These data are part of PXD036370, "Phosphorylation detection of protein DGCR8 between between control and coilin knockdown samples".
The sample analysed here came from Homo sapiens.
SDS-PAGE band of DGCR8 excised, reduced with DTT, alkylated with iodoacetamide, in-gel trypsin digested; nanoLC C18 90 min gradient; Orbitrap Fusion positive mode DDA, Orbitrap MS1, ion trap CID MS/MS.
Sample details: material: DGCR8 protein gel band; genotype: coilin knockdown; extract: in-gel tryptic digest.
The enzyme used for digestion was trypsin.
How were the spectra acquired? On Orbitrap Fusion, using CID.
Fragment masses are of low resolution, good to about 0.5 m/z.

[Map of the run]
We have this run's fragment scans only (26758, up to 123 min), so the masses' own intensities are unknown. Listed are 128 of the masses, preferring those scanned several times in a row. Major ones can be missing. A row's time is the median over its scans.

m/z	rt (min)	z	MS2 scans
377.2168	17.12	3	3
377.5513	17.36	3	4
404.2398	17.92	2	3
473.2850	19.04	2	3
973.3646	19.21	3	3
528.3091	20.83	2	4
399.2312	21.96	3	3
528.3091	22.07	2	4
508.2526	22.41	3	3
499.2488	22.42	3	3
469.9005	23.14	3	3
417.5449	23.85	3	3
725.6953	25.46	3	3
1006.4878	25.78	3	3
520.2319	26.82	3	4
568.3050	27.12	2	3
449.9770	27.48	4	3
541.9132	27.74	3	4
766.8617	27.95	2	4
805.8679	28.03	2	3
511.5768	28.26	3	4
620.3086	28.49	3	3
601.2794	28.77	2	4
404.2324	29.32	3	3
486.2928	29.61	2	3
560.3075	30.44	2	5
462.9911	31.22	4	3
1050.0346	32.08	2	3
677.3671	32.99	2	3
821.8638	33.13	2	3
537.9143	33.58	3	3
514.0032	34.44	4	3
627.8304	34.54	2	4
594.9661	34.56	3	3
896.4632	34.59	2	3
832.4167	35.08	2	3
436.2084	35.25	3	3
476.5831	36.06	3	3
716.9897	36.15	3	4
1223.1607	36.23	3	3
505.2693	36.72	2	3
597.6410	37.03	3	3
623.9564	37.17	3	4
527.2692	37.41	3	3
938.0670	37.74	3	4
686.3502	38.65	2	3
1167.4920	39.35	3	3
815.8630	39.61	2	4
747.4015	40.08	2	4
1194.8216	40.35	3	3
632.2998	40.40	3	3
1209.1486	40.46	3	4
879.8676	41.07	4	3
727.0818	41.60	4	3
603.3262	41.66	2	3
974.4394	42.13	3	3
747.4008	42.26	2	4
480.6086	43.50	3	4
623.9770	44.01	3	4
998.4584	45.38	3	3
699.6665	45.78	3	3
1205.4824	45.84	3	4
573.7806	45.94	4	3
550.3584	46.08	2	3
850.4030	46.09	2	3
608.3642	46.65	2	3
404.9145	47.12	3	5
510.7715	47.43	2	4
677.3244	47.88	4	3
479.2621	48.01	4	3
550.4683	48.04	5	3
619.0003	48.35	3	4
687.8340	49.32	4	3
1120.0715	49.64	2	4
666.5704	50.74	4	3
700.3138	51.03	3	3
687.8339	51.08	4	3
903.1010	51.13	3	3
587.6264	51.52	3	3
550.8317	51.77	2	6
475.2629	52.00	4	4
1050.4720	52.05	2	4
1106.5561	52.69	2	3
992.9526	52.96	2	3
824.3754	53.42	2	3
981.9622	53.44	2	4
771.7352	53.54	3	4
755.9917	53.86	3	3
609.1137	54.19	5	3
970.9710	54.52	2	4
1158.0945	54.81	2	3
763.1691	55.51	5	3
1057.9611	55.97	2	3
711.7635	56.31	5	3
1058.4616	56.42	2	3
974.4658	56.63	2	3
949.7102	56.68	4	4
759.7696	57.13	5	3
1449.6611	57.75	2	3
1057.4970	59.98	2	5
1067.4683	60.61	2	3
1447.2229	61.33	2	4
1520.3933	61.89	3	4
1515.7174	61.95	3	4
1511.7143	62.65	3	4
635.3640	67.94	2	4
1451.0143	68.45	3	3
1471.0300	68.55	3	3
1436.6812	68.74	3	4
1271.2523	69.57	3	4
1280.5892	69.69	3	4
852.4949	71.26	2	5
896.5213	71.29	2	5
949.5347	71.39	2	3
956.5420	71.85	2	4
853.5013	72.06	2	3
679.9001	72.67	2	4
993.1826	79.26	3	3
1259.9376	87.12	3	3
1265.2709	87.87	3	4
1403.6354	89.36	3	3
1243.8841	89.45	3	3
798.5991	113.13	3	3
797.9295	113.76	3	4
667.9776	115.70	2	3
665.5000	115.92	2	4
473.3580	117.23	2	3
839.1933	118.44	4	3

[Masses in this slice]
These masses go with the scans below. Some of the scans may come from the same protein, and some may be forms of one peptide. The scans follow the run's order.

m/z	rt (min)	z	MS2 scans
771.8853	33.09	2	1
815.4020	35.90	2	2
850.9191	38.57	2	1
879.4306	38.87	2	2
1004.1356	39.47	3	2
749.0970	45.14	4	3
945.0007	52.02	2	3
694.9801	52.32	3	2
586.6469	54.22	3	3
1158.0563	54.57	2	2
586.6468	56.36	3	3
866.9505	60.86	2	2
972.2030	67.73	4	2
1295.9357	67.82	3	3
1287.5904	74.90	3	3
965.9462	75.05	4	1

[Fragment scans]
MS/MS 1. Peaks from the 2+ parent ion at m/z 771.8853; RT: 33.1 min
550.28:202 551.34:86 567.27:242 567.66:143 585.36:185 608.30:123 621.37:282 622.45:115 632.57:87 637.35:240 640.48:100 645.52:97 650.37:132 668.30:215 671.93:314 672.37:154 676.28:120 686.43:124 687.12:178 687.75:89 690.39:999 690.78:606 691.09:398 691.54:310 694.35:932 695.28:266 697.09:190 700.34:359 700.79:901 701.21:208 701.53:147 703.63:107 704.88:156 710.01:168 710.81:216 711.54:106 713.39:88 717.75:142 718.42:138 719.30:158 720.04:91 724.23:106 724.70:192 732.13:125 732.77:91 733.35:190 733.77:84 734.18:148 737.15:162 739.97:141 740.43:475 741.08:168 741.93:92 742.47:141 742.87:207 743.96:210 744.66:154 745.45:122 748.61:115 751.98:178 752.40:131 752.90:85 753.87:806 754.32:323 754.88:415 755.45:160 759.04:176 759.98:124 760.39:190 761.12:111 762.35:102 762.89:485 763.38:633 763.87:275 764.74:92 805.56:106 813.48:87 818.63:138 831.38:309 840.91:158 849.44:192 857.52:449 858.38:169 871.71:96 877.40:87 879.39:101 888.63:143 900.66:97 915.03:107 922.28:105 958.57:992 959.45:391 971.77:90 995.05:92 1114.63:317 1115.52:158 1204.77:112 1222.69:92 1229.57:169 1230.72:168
Best hit: VTIDGVTYGSGTASSK (confidence 0.99)
From: Microprocessor complex subunit DGCR8 (DGCR8, Q8WYQ5)
Fragment assignments: y_6 550.28; y_6 13C 551.34; b_6 585.36; y_7 637.35; y_14^2 671.93; b_7 686.43; y_8 694.35; y_8 13C 695.28; p-18^2 762.89; b_8 849.44; y_9 857.52; y_9 13C 858.38; y_10 958.57; y_10 13C 959.45; y_12 1114.63; y_12 13C 1115.52; b_13 1222.69; y_13 1229.57

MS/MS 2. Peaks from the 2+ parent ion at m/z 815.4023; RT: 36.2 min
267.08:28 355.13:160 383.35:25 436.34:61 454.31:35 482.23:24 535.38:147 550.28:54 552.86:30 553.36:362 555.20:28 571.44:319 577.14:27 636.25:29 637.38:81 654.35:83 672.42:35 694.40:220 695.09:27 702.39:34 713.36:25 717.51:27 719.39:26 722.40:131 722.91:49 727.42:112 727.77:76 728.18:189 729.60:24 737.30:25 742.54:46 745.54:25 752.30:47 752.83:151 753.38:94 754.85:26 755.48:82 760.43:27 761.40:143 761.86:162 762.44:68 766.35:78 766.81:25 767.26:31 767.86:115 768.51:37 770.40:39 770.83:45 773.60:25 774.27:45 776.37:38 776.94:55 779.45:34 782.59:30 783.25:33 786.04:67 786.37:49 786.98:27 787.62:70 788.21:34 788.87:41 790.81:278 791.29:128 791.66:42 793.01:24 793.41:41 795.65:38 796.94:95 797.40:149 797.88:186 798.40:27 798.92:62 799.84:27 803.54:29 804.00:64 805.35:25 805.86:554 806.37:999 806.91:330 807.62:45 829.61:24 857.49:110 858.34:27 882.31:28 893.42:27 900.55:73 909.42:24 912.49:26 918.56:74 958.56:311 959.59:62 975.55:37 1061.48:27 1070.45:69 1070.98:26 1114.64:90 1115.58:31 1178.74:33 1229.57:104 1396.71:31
Compared with scan 1, the neutral mass is about 87.03 Da heavier. Recurring here: scan 1's y_6, y_7, y_8, y_9, y_10, y_12 and y_13. Moved by the same mass: scan 1's b_6 to 672.42 (b_7 here), b_7 to 773.60 (b_8 here).
Best hit: SVTIDGVTYGSGTASSK (confidence 0.99)
From: Microprocessor complex subunit DGCR8 (DGCR8, Q8WYQ5)
Fragment assignments: b_4-18 383.35; y_6 550.28; y_7 637.38; b_7-18 654.35; b_7 672.42; y_8 694.40; y_15^2 722.40; b_8-18 755.48; b_8 773.60; p-18^2 806.37; y_9 857.49; y_9 13C 858.34; b_9-18 918.56; y_10 958.56; y_10 13C 959.59; b_10-18 975.55; y_12 1114.64; y_12 13C 1115.58; y_13 1229.57; b_15 1396.71

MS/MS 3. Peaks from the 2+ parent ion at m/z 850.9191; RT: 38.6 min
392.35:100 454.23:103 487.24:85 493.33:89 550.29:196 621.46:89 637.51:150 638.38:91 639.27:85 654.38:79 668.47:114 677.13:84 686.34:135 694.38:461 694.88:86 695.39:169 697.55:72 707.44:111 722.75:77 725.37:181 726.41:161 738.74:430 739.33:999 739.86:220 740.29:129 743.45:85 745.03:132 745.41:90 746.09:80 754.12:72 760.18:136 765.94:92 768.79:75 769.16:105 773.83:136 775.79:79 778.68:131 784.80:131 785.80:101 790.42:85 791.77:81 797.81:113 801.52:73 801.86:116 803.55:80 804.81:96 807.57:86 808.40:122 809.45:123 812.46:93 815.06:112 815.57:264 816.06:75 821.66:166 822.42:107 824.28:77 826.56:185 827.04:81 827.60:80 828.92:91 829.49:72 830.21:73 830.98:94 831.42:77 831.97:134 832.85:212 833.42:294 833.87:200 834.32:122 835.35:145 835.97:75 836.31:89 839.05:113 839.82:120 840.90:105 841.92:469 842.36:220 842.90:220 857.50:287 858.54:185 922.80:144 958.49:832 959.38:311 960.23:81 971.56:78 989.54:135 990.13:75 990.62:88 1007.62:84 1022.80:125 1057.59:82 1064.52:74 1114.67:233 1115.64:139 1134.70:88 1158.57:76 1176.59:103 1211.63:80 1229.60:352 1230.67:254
Compared with scan 2, this peptide measures about 71.03 Da heavier. Recurring here: that scan's y_6, y_8, y_9, y_10, y_12 and y_13. Moved by the same mass: scan 2's b_7 to 743.45 (b_8 here).
Best hit: ASVTIDGVTYGSGTASSK (confidence 0.99)
From: Microprocessor complex subunit DGCR8 (DGCR8, Q8WYQ5)
Fragment assignments: y_4 392.35; b_5-18 454.23; y_5 493.33; y_6 550.29; y_8 694.38; b_8-18 725.37; b_8 743.45; y_17^2 815.57; p-18^2 841.92; y_9 857.50; y_9 13C 858.54; y_10 958.49; y_10 13C 959.38; b_10-18 989.54; b_10 1007.62; y_11 1057.59; b_11 1064.52; y_12 1114.67; y_12 13C 1115.64; y_13-18 1211.63; y_13 1229.60; y_13 13C 1230.67

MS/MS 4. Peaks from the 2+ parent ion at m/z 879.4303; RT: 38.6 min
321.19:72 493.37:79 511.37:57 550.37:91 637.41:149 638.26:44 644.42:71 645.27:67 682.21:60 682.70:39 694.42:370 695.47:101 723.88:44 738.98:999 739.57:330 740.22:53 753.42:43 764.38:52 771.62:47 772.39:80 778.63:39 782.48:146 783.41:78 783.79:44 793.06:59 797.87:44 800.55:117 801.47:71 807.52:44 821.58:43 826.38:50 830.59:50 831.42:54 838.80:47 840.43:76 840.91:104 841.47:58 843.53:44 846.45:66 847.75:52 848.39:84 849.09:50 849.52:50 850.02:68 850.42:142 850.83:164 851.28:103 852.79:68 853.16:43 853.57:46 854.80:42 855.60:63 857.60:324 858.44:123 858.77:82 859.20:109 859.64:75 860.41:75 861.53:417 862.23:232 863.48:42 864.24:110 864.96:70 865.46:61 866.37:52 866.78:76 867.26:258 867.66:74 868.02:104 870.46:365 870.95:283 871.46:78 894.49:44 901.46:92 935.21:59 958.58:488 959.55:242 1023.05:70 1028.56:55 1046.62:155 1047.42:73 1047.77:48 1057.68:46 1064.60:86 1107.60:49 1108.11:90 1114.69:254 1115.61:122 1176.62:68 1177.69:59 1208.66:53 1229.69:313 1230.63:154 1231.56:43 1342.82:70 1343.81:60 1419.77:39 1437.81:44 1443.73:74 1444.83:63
Against scan 3, the neutral mass is about 57.02 Da heavier. The peaks in common include that scan's y_5, y_6, y_8, y_9, y_10, y_11, y_12 and y_13. Shifted by that mass: that scan's b_8 to 800.55 (b_9 here), b_10 to 1064.60 (b_11 here).
Best hit: GASVTIDGVTYGSGTASSK (confidence 0.99)
From: Microprocessor complex subunit DGCR8 (DGCR8, Q8WYQ5)
Fragment assignments: y_5 493.37; b_6-18 511.37; y_6 550.37; y_7 637.41; y_7 13C 638.26; b_7 644.42; y_8 694.42; y_8 13C 695.47; b_9-18 782.48; b_9-18 13C 783.41; b_9 800.55; b_9 13C 801.47; y_9 857.60; y_9 13C 858.44; p-18^2 870.46; b_10 901.46; y_10 958.58; y_10 13C 959.55; b_11-18 1046.62; y_11 1057.68; b_11 1064.60; y_12 1114.69; y_12 13C 1115.61; b_13 1208.66; y_13 1229.69; y_13 13C 1230.63; y_14 1342.82; y_14 13C 1343.81; b_16-18 1419.77; b_16 1437.81; y_15 1443.73; y_15 13C 1444.83

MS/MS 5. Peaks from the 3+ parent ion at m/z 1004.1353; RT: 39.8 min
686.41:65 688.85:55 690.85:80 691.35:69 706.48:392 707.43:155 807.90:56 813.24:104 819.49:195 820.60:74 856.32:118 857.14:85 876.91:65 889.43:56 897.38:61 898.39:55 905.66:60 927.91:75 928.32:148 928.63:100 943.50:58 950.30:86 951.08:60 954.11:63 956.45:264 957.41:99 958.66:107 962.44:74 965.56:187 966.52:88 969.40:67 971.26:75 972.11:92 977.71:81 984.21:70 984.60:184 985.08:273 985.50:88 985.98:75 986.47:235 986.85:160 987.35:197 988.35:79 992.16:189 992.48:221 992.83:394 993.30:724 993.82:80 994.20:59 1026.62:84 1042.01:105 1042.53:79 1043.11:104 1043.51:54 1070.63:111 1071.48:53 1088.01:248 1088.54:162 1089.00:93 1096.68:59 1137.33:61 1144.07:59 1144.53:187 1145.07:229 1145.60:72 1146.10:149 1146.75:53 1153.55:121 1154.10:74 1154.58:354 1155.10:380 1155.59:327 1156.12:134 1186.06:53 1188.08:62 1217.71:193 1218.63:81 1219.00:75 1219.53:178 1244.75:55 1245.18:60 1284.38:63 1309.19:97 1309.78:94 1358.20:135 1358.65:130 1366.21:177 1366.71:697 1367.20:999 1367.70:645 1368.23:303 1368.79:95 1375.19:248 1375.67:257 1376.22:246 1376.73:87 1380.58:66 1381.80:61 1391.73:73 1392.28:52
Best hit: QTSEEKPKDSEELEYFNHISIEDSR (confidence 0.99)
From: Microprocessor complex subunit DGCR8 (DGCR8, Q8WYQ5)
Fragment assignments: y_6 706.48; y_6 13C 707.43; y_7 819.49; y_7 13C 820.60; b_8 928.63; y_8 956.45; y_8 13C 957.41; b_16^2 971.26; y_16^2 984.60; y_17^2 1042.01; y_9 1070.63; y_9 13C 1071.48; b_18^2 1096.68; y_19^2 1154.58; y_10 1217.71; b_23^2 1375.19; y_11 1380.58

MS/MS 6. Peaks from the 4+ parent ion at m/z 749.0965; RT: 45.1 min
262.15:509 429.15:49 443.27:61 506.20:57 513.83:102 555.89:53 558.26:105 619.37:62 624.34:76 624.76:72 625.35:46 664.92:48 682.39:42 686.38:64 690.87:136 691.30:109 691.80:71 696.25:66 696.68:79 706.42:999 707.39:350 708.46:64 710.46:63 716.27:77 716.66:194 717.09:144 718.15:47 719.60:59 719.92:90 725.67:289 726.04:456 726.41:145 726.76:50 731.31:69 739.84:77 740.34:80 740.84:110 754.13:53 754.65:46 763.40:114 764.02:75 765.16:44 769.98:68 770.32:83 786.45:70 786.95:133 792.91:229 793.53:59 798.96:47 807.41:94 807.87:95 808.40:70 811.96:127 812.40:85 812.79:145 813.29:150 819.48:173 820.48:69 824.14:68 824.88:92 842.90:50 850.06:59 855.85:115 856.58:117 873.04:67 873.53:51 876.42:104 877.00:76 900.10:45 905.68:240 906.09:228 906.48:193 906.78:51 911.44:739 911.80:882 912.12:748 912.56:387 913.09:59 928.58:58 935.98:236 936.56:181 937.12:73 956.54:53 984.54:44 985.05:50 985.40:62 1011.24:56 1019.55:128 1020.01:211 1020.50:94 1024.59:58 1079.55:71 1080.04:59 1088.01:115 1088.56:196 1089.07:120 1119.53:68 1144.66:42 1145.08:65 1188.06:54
Compared with scan 5, this peptide measures about 17.03 Da lighter. Shared peaks include scan 5's y_6, y_7, y_8 and y_16^2. Moved by the same mass, divided by the ion's charge: that scan's b_8 to 911.44, b_18^2 to 1088.01.
Best hit: (-17.03)-QTSEEKPKDSEELEYFNHISIEDSR (confidence 0.99)
From: Microprocessor complex subunit DGCR8 (DGCR8, Q8WYQ5)
Fragment assignments: y_2 262.15; b_4 429.15; y_4 506.20; b_9^2 513.83; b_5 558.26; y_5 619.37; y_11^2 690.87; y_6 706.42; y_6 13C 707.39; b_18^3 726.04; y_19^3 770.32; b_14^2 807.41; y_13^2 811.96; y_7 819.48; y_7 13C 820.48; y_21^3 855.85; y_14^2 876.42; b_8 911.44; y_8 956.54; y_16^2 984.54; b_17^2 1019.55; b_18^2 1088.01; b_19^2 1144.66; b_20^2 1188.06

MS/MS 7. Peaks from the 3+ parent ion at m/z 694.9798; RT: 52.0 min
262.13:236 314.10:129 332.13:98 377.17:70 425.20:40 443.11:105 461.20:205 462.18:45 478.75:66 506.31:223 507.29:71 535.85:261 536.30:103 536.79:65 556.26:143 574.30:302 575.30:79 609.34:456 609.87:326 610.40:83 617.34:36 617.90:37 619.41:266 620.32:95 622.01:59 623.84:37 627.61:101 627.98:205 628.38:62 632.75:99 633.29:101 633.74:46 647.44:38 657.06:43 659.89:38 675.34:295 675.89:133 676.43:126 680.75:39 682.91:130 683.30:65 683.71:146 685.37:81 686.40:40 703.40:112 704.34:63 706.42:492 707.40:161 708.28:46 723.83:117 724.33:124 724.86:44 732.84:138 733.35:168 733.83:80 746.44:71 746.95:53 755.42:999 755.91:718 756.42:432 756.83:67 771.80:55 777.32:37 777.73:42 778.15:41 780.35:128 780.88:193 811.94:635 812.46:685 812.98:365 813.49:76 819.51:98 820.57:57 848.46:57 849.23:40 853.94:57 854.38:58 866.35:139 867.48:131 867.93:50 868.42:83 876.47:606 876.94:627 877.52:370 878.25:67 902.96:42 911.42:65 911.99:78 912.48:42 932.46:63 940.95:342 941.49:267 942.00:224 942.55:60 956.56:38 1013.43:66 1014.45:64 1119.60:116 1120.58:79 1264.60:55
Compared with scan 5, this peptide measures about 927.47 Da lighter. Recurring here: scan 5's y_6, y_7 and y_8. Shifted by that mass, divided by the ion's charge: scan 5's b_18^2 to 632.75 (b_10^2 here), b_23^2 to 911.42 (b_15^2 here).
Best hit: DSEELEYFNHISIEDSR (confidence 0.99)
From: Microprocessor complex subunit DGCR8 (DGCR8, Q8WYQ5)
Fragment assignments: y_2 262.13; b_3 332.13; y_3 377.17; b_4-18 443.11; b_4 461.20; b_4 13C 462.18; y_8^2 478.75; y_4 506.31; y_9^2 535.85; b_5-18 556.26; b_5 574.30; b_5 13C 575.30; y_10^2 609.34; y_5 619.41; y_5 13C 620.32; y_15^3 627.98; b_10^2 632.75; a_6 675.34; b_6-18 685.37; b_6-18 13C 686.40; b_6 703.40; b_6 13C 704.34; y_6 706.42; y_6 13C 707.40; b_12-18^2 723.83; b_12^2 732.84; y_12^2 755.42; y_13^2 811.94; y_7 819.51; y_7 13C 820.57; b_7-18 848.46; b_14^2 853.94; b_7 866.35; y_14^2 876.47; b_15^2 911.42; y_15^2 940.95; y_8 956.56; b_8 1013.43; b_10 1264.60

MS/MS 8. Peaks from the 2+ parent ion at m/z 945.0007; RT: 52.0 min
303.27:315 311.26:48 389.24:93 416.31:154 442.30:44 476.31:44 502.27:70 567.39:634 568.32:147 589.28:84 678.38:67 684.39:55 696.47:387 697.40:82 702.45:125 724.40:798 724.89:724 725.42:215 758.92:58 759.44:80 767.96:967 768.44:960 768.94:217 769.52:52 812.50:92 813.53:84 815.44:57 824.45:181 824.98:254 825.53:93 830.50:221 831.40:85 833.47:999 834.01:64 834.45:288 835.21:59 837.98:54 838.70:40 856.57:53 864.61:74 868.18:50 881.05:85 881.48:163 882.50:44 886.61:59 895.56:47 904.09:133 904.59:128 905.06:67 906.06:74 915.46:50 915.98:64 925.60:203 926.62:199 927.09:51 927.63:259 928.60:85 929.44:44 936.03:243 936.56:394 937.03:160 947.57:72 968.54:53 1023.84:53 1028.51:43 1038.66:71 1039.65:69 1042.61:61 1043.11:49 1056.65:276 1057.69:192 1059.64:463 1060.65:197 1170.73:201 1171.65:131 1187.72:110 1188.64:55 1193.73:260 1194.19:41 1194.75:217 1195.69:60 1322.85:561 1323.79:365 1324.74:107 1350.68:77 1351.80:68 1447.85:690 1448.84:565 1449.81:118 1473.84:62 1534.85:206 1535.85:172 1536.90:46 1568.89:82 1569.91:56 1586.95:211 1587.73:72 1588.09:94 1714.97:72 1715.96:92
Best hit: AGLLSPYQILHEC(+47.98)LKR (confidence 0.90)
From: Microprocessor complex subunit DGCR8 (DGCR8, Q8WYQ5)
Fragment assignments: y_2 303.27; y_3 416.31; b_5 442.30; y_4 567.39; y_4 13C 568.32; y_5-18 678.38; b_7-18 684.39; y_5 696.47; y_5 13C 697.40; b_7 702.45; y_11^2 724.40; y_12^2 767.96; b_8-18 812.50; y_6-18 815.44; y_13^2 824.45; b_8 830.50; b_8 13C 831.40; y_6 833.47; y_14^2 881.05; b_9-18 925.60; p-18^2 936.03; b_10-18 1038.66; y_8-17 1042.61; b_10 1056.65; b_10 13C 1057.69; y_8 1059.64; y_8 13C 1060.65; y_9-17 1170.73; y_9-17 13C 1171.65; y_9 1187.72; y_9 13C 1188.64; b_11 1193.73; b_12 1322.85; b_12 13C 1323.79; y_10 1350.68; y_10 13C 1351.80; y_11 1447.85; y_11 13C 1448.84; b_13 1473.84; y_12 1534.85; y_12 13C 1535.85; b_14-18 1568.89; b_14 1586.95; b_15 1714.97; b_15 13C 1715.96

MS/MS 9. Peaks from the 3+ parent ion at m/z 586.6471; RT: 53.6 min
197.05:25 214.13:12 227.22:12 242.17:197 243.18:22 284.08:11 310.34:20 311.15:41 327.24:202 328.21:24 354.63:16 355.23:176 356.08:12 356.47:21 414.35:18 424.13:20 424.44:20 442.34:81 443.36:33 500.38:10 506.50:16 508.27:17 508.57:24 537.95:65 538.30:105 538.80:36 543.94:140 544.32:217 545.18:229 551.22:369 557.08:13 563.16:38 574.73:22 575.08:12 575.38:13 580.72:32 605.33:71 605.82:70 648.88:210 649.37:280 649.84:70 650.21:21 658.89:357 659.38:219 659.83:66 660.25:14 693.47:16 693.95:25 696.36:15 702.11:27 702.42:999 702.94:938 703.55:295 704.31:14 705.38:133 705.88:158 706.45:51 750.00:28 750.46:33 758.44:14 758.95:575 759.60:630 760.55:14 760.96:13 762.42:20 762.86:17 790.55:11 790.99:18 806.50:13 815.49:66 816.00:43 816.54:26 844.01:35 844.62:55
Best hit: AGLLSP(+15.99)YQILHEC(+57.02)LK (confidence 0.45) or AGLLSPYQILH(+15.99)EC(+57.02)LK (confidence 0.25)
Too few site-determining ions to place the modification firmly.
From: Microprocessor complex subunit DGCR8 (DGCR8, Q8WYQ5), if the peptide is right
Fragment assignments under the best match: b_3 242.17; a_4 327.24; b_4 355.23; b_4 13C 356.08; b_5 442.34; b_5 13C 443.36; y_13^3 544.32; b_11^2 605.33; y_10^2 658.89; y_11^2 702.42; y_12^2 758.95; y_13^2 815.49; y_14^2 844.01

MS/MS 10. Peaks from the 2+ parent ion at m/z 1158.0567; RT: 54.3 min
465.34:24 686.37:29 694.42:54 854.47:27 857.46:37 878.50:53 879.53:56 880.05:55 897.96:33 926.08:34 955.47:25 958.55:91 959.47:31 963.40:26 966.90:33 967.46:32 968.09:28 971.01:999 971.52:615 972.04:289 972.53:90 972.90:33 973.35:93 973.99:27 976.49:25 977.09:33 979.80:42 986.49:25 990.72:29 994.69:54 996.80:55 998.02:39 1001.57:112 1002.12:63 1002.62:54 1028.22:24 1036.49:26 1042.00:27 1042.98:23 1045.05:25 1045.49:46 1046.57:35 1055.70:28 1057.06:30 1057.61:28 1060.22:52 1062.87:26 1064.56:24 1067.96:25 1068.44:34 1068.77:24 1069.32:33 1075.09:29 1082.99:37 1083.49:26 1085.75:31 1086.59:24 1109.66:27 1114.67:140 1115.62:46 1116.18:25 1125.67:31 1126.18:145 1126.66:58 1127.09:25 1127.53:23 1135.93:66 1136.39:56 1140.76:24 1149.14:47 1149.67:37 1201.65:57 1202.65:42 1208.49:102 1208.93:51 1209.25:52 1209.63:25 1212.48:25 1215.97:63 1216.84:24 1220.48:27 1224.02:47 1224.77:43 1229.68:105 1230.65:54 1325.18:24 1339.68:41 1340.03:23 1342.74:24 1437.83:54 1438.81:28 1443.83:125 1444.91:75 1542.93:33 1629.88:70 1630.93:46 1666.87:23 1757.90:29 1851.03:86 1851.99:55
Against scan 4, the neutral mass is about 557.25 Da heavier. Shared peaks include scan 4's y_8, y_9, y_10, y_11, y_12, y_13, y_14 and y_15. Shifted by that mass: scan 4's b_7 to 1201.65 (b_12 here).
Best hit: PSEPFGASVTIDGVTYGSGTASSK (confidence 0.99)
From: Microprocessor complex subunit DGCR8 (DGCR8, Q8WYQ5)
Fragment assignments: b_7 686.37; y_8 694.42; b_9-18 854.47; y_9 857.46; y_19^2 879.53; b_10-18 955.47; y_10 958.55; y_10 13C 959.47; y_21^2 1001.57; y_11 1057.61; y_23^2 1109.66; y_12 1114.67; y_12 13C 1115.62; b_12 1201.65; b_12 13C 1202.65; y_13 1229.68; b_14-18 1339.68; y_14 1342.74; y_15 1443.83; y_15 13C 1444.91; y_16 1542.93; y_17 1629.88; y_17 13C 1630.93; y_19 1757.90

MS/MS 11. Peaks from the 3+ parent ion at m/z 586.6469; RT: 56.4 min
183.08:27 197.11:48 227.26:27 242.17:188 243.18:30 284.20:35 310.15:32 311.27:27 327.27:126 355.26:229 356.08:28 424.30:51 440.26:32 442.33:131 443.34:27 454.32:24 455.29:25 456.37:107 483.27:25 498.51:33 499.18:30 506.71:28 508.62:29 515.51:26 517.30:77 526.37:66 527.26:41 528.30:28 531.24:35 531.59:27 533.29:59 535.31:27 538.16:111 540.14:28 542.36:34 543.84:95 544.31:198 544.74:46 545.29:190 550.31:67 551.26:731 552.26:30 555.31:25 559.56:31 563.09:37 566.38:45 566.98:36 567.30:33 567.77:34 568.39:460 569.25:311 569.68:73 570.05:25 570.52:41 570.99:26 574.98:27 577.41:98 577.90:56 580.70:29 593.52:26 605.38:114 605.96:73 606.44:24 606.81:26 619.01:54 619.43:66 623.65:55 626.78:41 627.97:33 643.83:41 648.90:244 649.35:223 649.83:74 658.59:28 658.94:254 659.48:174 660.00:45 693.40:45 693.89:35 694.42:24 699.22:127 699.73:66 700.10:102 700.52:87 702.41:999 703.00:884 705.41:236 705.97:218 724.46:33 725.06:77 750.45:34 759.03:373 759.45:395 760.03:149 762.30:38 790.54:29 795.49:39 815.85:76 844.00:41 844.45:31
Best hit: AGLLSP(+15.99)YQILHEC(+57.02)LK (confidence 0.25)
From: Microprocessor complex subunit DGCR8 (DGCR8, Q8WYQ5), if the peptide is right
Fragment assignments: b_3 242.17; a_4 327.27; b_4 355.26; b_4 13C 356.08; b_5 442.33; b_5 13C 443.34; y_13^3 544.31; b_6 555.31; b_11^2 605.38; y_10^2 658.94; y_11^2 702.41; y_12^2 759.03

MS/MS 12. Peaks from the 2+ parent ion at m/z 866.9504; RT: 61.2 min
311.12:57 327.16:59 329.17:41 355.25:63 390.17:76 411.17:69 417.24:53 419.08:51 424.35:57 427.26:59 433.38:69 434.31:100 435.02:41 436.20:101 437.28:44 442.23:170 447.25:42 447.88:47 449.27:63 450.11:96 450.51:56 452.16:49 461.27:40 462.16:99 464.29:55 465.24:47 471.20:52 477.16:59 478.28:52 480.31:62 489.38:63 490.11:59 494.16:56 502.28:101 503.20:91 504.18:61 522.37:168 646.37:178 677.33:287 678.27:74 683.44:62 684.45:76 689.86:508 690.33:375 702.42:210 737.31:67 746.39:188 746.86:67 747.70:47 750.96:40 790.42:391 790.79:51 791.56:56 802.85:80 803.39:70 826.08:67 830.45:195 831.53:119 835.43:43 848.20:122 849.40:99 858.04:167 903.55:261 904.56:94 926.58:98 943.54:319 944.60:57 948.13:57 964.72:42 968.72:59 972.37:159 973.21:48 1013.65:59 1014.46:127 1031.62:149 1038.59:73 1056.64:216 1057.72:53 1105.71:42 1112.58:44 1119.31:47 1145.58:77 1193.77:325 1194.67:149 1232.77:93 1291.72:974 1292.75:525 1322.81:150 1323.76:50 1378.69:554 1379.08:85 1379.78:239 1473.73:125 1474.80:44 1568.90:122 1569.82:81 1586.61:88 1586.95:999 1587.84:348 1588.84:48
Against scan 8, this peptide measures about 156.10 Da lighter. Shared peaks include that scan's b_5, b_7, b_8, b_10, b_11, b_12, b_13 and b_14. Shifted by that mass: scan 8's y_4 to 411.17 (y_3 here), y_6 to 677.33 (y_5 here), y_8 to 903.55 (y_7 here), y_9 to 1031.62 (y_8 here), y_10 to 1194.67 (y_9 here).
Best hit: AGLLSPYQILHEC(+47.98)LK (confidence 0.90)
From: Microprocessor complex subunit DGCR8 (DGCR8, Q8WYQ5)
Fragment assignments: b_4 355.25; y_3 411.17; b_5-18 424.35; b_5 442.23; b_6-17 or y_4-18 522.37; y_10^2 646.37; y_5 677.33; y_5 13C 678.27; b_7-18 684.45; y_11^2 689.86; b_7 702.42; y_12^2 746.39; y_6 790.42; b_8 830.45; b_8 13C 831.53; p-18^2 858.04; y_7 903.55; y_7 13C 904.56; b_9-17 926.58; b_9 943.54; b_9 13C 944.60; y_8-18 1013.65; y_8-17 1014.46; y_8 1031.62; b_10-18 1038.59; b_10 1056.64; b_10 13C 1057.72; b_11 1193.77; y_9 1194.67; y_10 1291.72; y_10 13C 1292.75; b_12 1322.81; b_12 13C 1323.76; y_11 1378.69; b_13 1473.73; b_14-18 1568.90; b_14 1586.95; b_14 13C 1587.84

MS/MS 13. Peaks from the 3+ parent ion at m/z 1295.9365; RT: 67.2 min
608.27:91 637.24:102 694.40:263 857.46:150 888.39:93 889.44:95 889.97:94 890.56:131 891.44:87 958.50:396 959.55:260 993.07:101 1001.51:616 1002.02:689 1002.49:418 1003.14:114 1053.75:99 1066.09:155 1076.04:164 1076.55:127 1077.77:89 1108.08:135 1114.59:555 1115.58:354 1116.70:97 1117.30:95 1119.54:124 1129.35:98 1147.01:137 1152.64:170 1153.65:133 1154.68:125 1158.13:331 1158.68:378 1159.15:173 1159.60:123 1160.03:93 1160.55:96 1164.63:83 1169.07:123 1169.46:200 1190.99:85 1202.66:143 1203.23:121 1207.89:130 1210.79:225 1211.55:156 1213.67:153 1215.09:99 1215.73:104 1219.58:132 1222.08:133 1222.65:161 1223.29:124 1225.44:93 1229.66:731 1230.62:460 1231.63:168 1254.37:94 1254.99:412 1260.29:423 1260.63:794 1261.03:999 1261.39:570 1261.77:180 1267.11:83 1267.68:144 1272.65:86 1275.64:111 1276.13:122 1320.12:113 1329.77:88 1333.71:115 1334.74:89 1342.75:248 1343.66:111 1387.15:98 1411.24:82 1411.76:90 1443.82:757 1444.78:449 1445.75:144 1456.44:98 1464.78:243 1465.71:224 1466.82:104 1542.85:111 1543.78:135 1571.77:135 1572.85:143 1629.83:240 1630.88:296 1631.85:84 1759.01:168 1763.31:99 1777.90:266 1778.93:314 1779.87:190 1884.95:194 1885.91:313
Best hit: VRP(+15.99)VYNFFEC(+57.02)ENPSEPFGASVTIDGVTYGSGTASSK (confidence 0.25) or VRPVYNFFEC(+57.02)ENP(+15.99)SEPFGASVTIDGVTYGSGTASSK (confidence 0.05)
Too few site-determining ions to place the modification firmly.
From: Microprocessor complex subunit DGCR8 (DGCR8, Q8WYQ5), if the peptide is right
Fragment assignments under the best match: y_7 637.24; y_8 694.40; y_9 857.46; y_10 958.50; y_10 13C 959.55; y_21^2 1001.51; y_22^2 1066.09; y_12 1114.59; y_12 13C 1115.58; b_19^2 1129.35; y_24^2 1158.13; y_25^2 1215.09; b_21^2 1222.08; y_13 1229.66; y_13 13C 1230.62; b_22^2 1272.65; y_14 1342.75; y_14 13C 1343.66; y_15 1443.82; y_15 13C 1444.78; b_26^2 1464.78; y_16 1542.85; a_12 1543.78; b_12 1571.77; b_12 13C 1572.85; y_17 1629.83; y_17 13C 1630.88; b_15 or y_35-18^2 1884.95

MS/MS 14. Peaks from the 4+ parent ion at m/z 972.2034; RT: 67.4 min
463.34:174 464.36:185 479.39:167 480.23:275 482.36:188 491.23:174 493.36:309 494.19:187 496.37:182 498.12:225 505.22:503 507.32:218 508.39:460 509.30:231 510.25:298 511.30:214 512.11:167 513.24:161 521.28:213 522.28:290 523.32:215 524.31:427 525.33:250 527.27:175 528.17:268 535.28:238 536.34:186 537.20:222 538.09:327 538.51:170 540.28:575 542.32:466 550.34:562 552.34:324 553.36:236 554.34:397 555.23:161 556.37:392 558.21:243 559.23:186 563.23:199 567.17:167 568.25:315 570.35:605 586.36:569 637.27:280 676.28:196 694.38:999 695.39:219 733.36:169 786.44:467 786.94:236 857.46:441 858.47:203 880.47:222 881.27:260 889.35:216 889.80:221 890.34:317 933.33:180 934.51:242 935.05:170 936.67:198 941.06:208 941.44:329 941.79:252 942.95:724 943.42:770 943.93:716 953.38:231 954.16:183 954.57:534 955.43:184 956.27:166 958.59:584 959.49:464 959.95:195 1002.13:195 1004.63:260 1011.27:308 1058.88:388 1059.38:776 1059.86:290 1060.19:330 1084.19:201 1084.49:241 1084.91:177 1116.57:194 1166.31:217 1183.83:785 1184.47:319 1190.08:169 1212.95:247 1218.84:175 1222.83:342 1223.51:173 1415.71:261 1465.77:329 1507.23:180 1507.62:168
Best hit: VRP(+15.99)VYNFFEC(+57.02)ENPSEPFGASVTIDGVTYGSGTASSK (confidence 0.15) or VRPVYNFFEC(+57.02)ENP(+15.99)SEPFGASVTIDGVTYGSGTASSK (confidence 0.10) or VRPVYNFFEC(+57.02)ENPSEP(+15.99)FGASVTIDGVTYGSGTASSK (confidence 0.05)
Too few site-determining ions to place the modification firmly.
From: Microprocessor complex subunit DGCR8 (DGCR8, Q8WYQ5), if the peptide is right
Fragment assignments under the best match: y_5 493.36; y_6 550.34; y_7 637.27; y_8 694.38; y_8 13C 695.39; b_12^2 786.44; y_9 857.46; y_9 13C 858.47; b_15^2 942.95; y_20^2 953.38; y_10 958.59

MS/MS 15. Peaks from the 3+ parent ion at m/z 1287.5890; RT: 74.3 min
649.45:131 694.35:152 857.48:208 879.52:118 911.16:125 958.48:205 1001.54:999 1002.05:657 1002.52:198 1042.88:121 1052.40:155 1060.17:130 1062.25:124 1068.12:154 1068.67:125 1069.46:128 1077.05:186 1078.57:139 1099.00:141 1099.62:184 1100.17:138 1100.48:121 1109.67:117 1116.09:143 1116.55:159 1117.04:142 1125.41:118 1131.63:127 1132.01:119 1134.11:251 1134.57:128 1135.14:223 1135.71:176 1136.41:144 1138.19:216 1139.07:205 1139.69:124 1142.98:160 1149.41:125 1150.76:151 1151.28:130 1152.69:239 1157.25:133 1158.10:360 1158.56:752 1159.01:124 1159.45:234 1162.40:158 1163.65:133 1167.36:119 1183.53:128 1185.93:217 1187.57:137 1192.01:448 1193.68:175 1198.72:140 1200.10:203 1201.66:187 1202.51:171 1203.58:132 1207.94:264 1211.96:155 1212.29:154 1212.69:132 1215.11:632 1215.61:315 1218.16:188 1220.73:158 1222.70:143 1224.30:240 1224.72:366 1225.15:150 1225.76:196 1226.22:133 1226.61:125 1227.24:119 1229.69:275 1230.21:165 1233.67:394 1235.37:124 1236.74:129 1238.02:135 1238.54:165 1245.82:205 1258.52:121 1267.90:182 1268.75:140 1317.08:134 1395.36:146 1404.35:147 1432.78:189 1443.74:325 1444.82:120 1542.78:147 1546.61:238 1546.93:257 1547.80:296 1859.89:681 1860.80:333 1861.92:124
Best hit: VRPVYNFFEC(+47.98)ENPSEPFGASVTIDGVTYGSGTASSK (confidence 0.35)
From: Microprocessor complex subunit DGCR8 (DGCR8, Q8WYQ5), if the peptide is right
Fragment assignments: y_8 694.35; y_9 857.48; y_19^2 879.52; y_10 958.48; y_21^2 1001.54; y_23^2 1109.67; b_19^2 1116.55; b_9 1152.69; y_24^2 1158.10; y_25^2 1215.11; y_13 1229.69; b_11 1432.78; y_15 1443.74; y_15 13C 1444.82; y_16 1542.78; b_15 1859.89; b_15 13C 1860.80

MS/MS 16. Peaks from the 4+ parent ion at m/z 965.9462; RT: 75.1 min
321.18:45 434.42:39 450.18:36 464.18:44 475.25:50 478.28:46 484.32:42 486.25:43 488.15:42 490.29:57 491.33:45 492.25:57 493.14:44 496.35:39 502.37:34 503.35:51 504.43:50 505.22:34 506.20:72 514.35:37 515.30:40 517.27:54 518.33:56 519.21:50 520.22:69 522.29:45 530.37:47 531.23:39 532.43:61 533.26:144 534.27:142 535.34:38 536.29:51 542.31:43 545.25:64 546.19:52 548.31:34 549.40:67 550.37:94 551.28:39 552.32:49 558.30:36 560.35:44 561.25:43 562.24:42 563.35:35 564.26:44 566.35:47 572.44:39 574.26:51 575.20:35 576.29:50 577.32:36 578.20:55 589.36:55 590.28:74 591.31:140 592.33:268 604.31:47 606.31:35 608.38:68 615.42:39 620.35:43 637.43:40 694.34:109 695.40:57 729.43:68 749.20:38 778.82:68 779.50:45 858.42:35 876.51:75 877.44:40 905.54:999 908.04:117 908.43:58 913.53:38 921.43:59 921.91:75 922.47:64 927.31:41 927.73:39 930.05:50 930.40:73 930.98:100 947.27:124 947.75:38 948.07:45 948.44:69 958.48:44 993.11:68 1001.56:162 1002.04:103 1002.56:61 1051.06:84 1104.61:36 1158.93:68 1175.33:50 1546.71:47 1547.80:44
Best hit: VRPVYNFFEC(+47.98)ENPSEPFGASVTIDGVTYGSGTASSK (confidence 0.35)
From: Microprocessor complex subunit DGCR8 (DGCR8, Q8WYQ5), if the peptide is right
Fragment assignments: y_3 321.18; y_6-17 533.26; y_6 550.37; y_6 13C 551.28; y_7 637.43; y_8 694.34; y_8 13C 695.40; b_6 729.43; b_7 876.51; b_7 13C 877.44; y_10 958.48; y_21^2 1001.56; b_12 1546.71; b_12 13C 1547.80

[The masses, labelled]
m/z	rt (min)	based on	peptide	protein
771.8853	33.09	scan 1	VTIDGVTYGSGTASSK	DGCR8
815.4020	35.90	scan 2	SVTIDGVTYGSGTASSK	DGCR8
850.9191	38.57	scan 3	ASVTIDGVTYGSGTASSK	DGCR8
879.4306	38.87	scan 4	GASVTIDGVTYGSGTASSK	DGCR8
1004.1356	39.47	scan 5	QTSEEKPKDSEELEYFNHISIEDSR	DGCR8
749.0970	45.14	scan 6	(-17.03)-QTSEEKPKDSEELEYFNHISIEDSR	DGCR8
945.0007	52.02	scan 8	AGLLSPYQILHEC(+47.98)LKR	DGCR8
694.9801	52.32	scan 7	DSEELEYFNHISIEDSR	DGCR8
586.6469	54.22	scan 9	AGLLSP(+15.99)YQILHEC(+57.02)LK (only a guess)	DGCR8, if the peptide is right
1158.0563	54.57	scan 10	PSEPFGASVTIDGVTYGSGTASSK	DGCR8
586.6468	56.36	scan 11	AGLLSP(+15.99)YQILHEC(+57.02)LK (only a guess)	DGCR8, if the peptide is right
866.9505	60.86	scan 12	AGLLSPYQILHEC(+47.98)LK	DGCR8
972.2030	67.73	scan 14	VRP(+15.99)VYNFFEC(+57.02)ENPSEPFGASVTIDGVTYGSGTASSK (only a guess)	DGCR8, if the peptide is right
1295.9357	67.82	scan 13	VRP(+15.99)VYNFFEC(+57.02)ENPSEPFGASVTIDGVTYGSGTASSK (only a guess)	DGCR8, if the peptide is right
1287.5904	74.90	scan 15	VRPVYNFFEC(+47.98)ENPSEPFGASVTIDGVTYGSGTASSK (only a guess)	DGCR8, if the peptide is right
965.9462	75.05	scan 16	VRPVYNFFEC(+47.98)ENPSEPFGASVTIDGVTYGSGTASSK (only a guess)	DGCR8, if the peptide is right

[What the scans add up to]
- Scans 1, 2, 3, 4, 5, 6, 7, 8, 10 and 12: 9 peptides of Microprocessor complex subunit DGCR8 (DGCR8, Q8WYQ5). These scans cover residues 538-561, 583-607 and 615-630 of its 773 residues. Scans 9, 11, 13, 14, 15 and 16 may belong here too.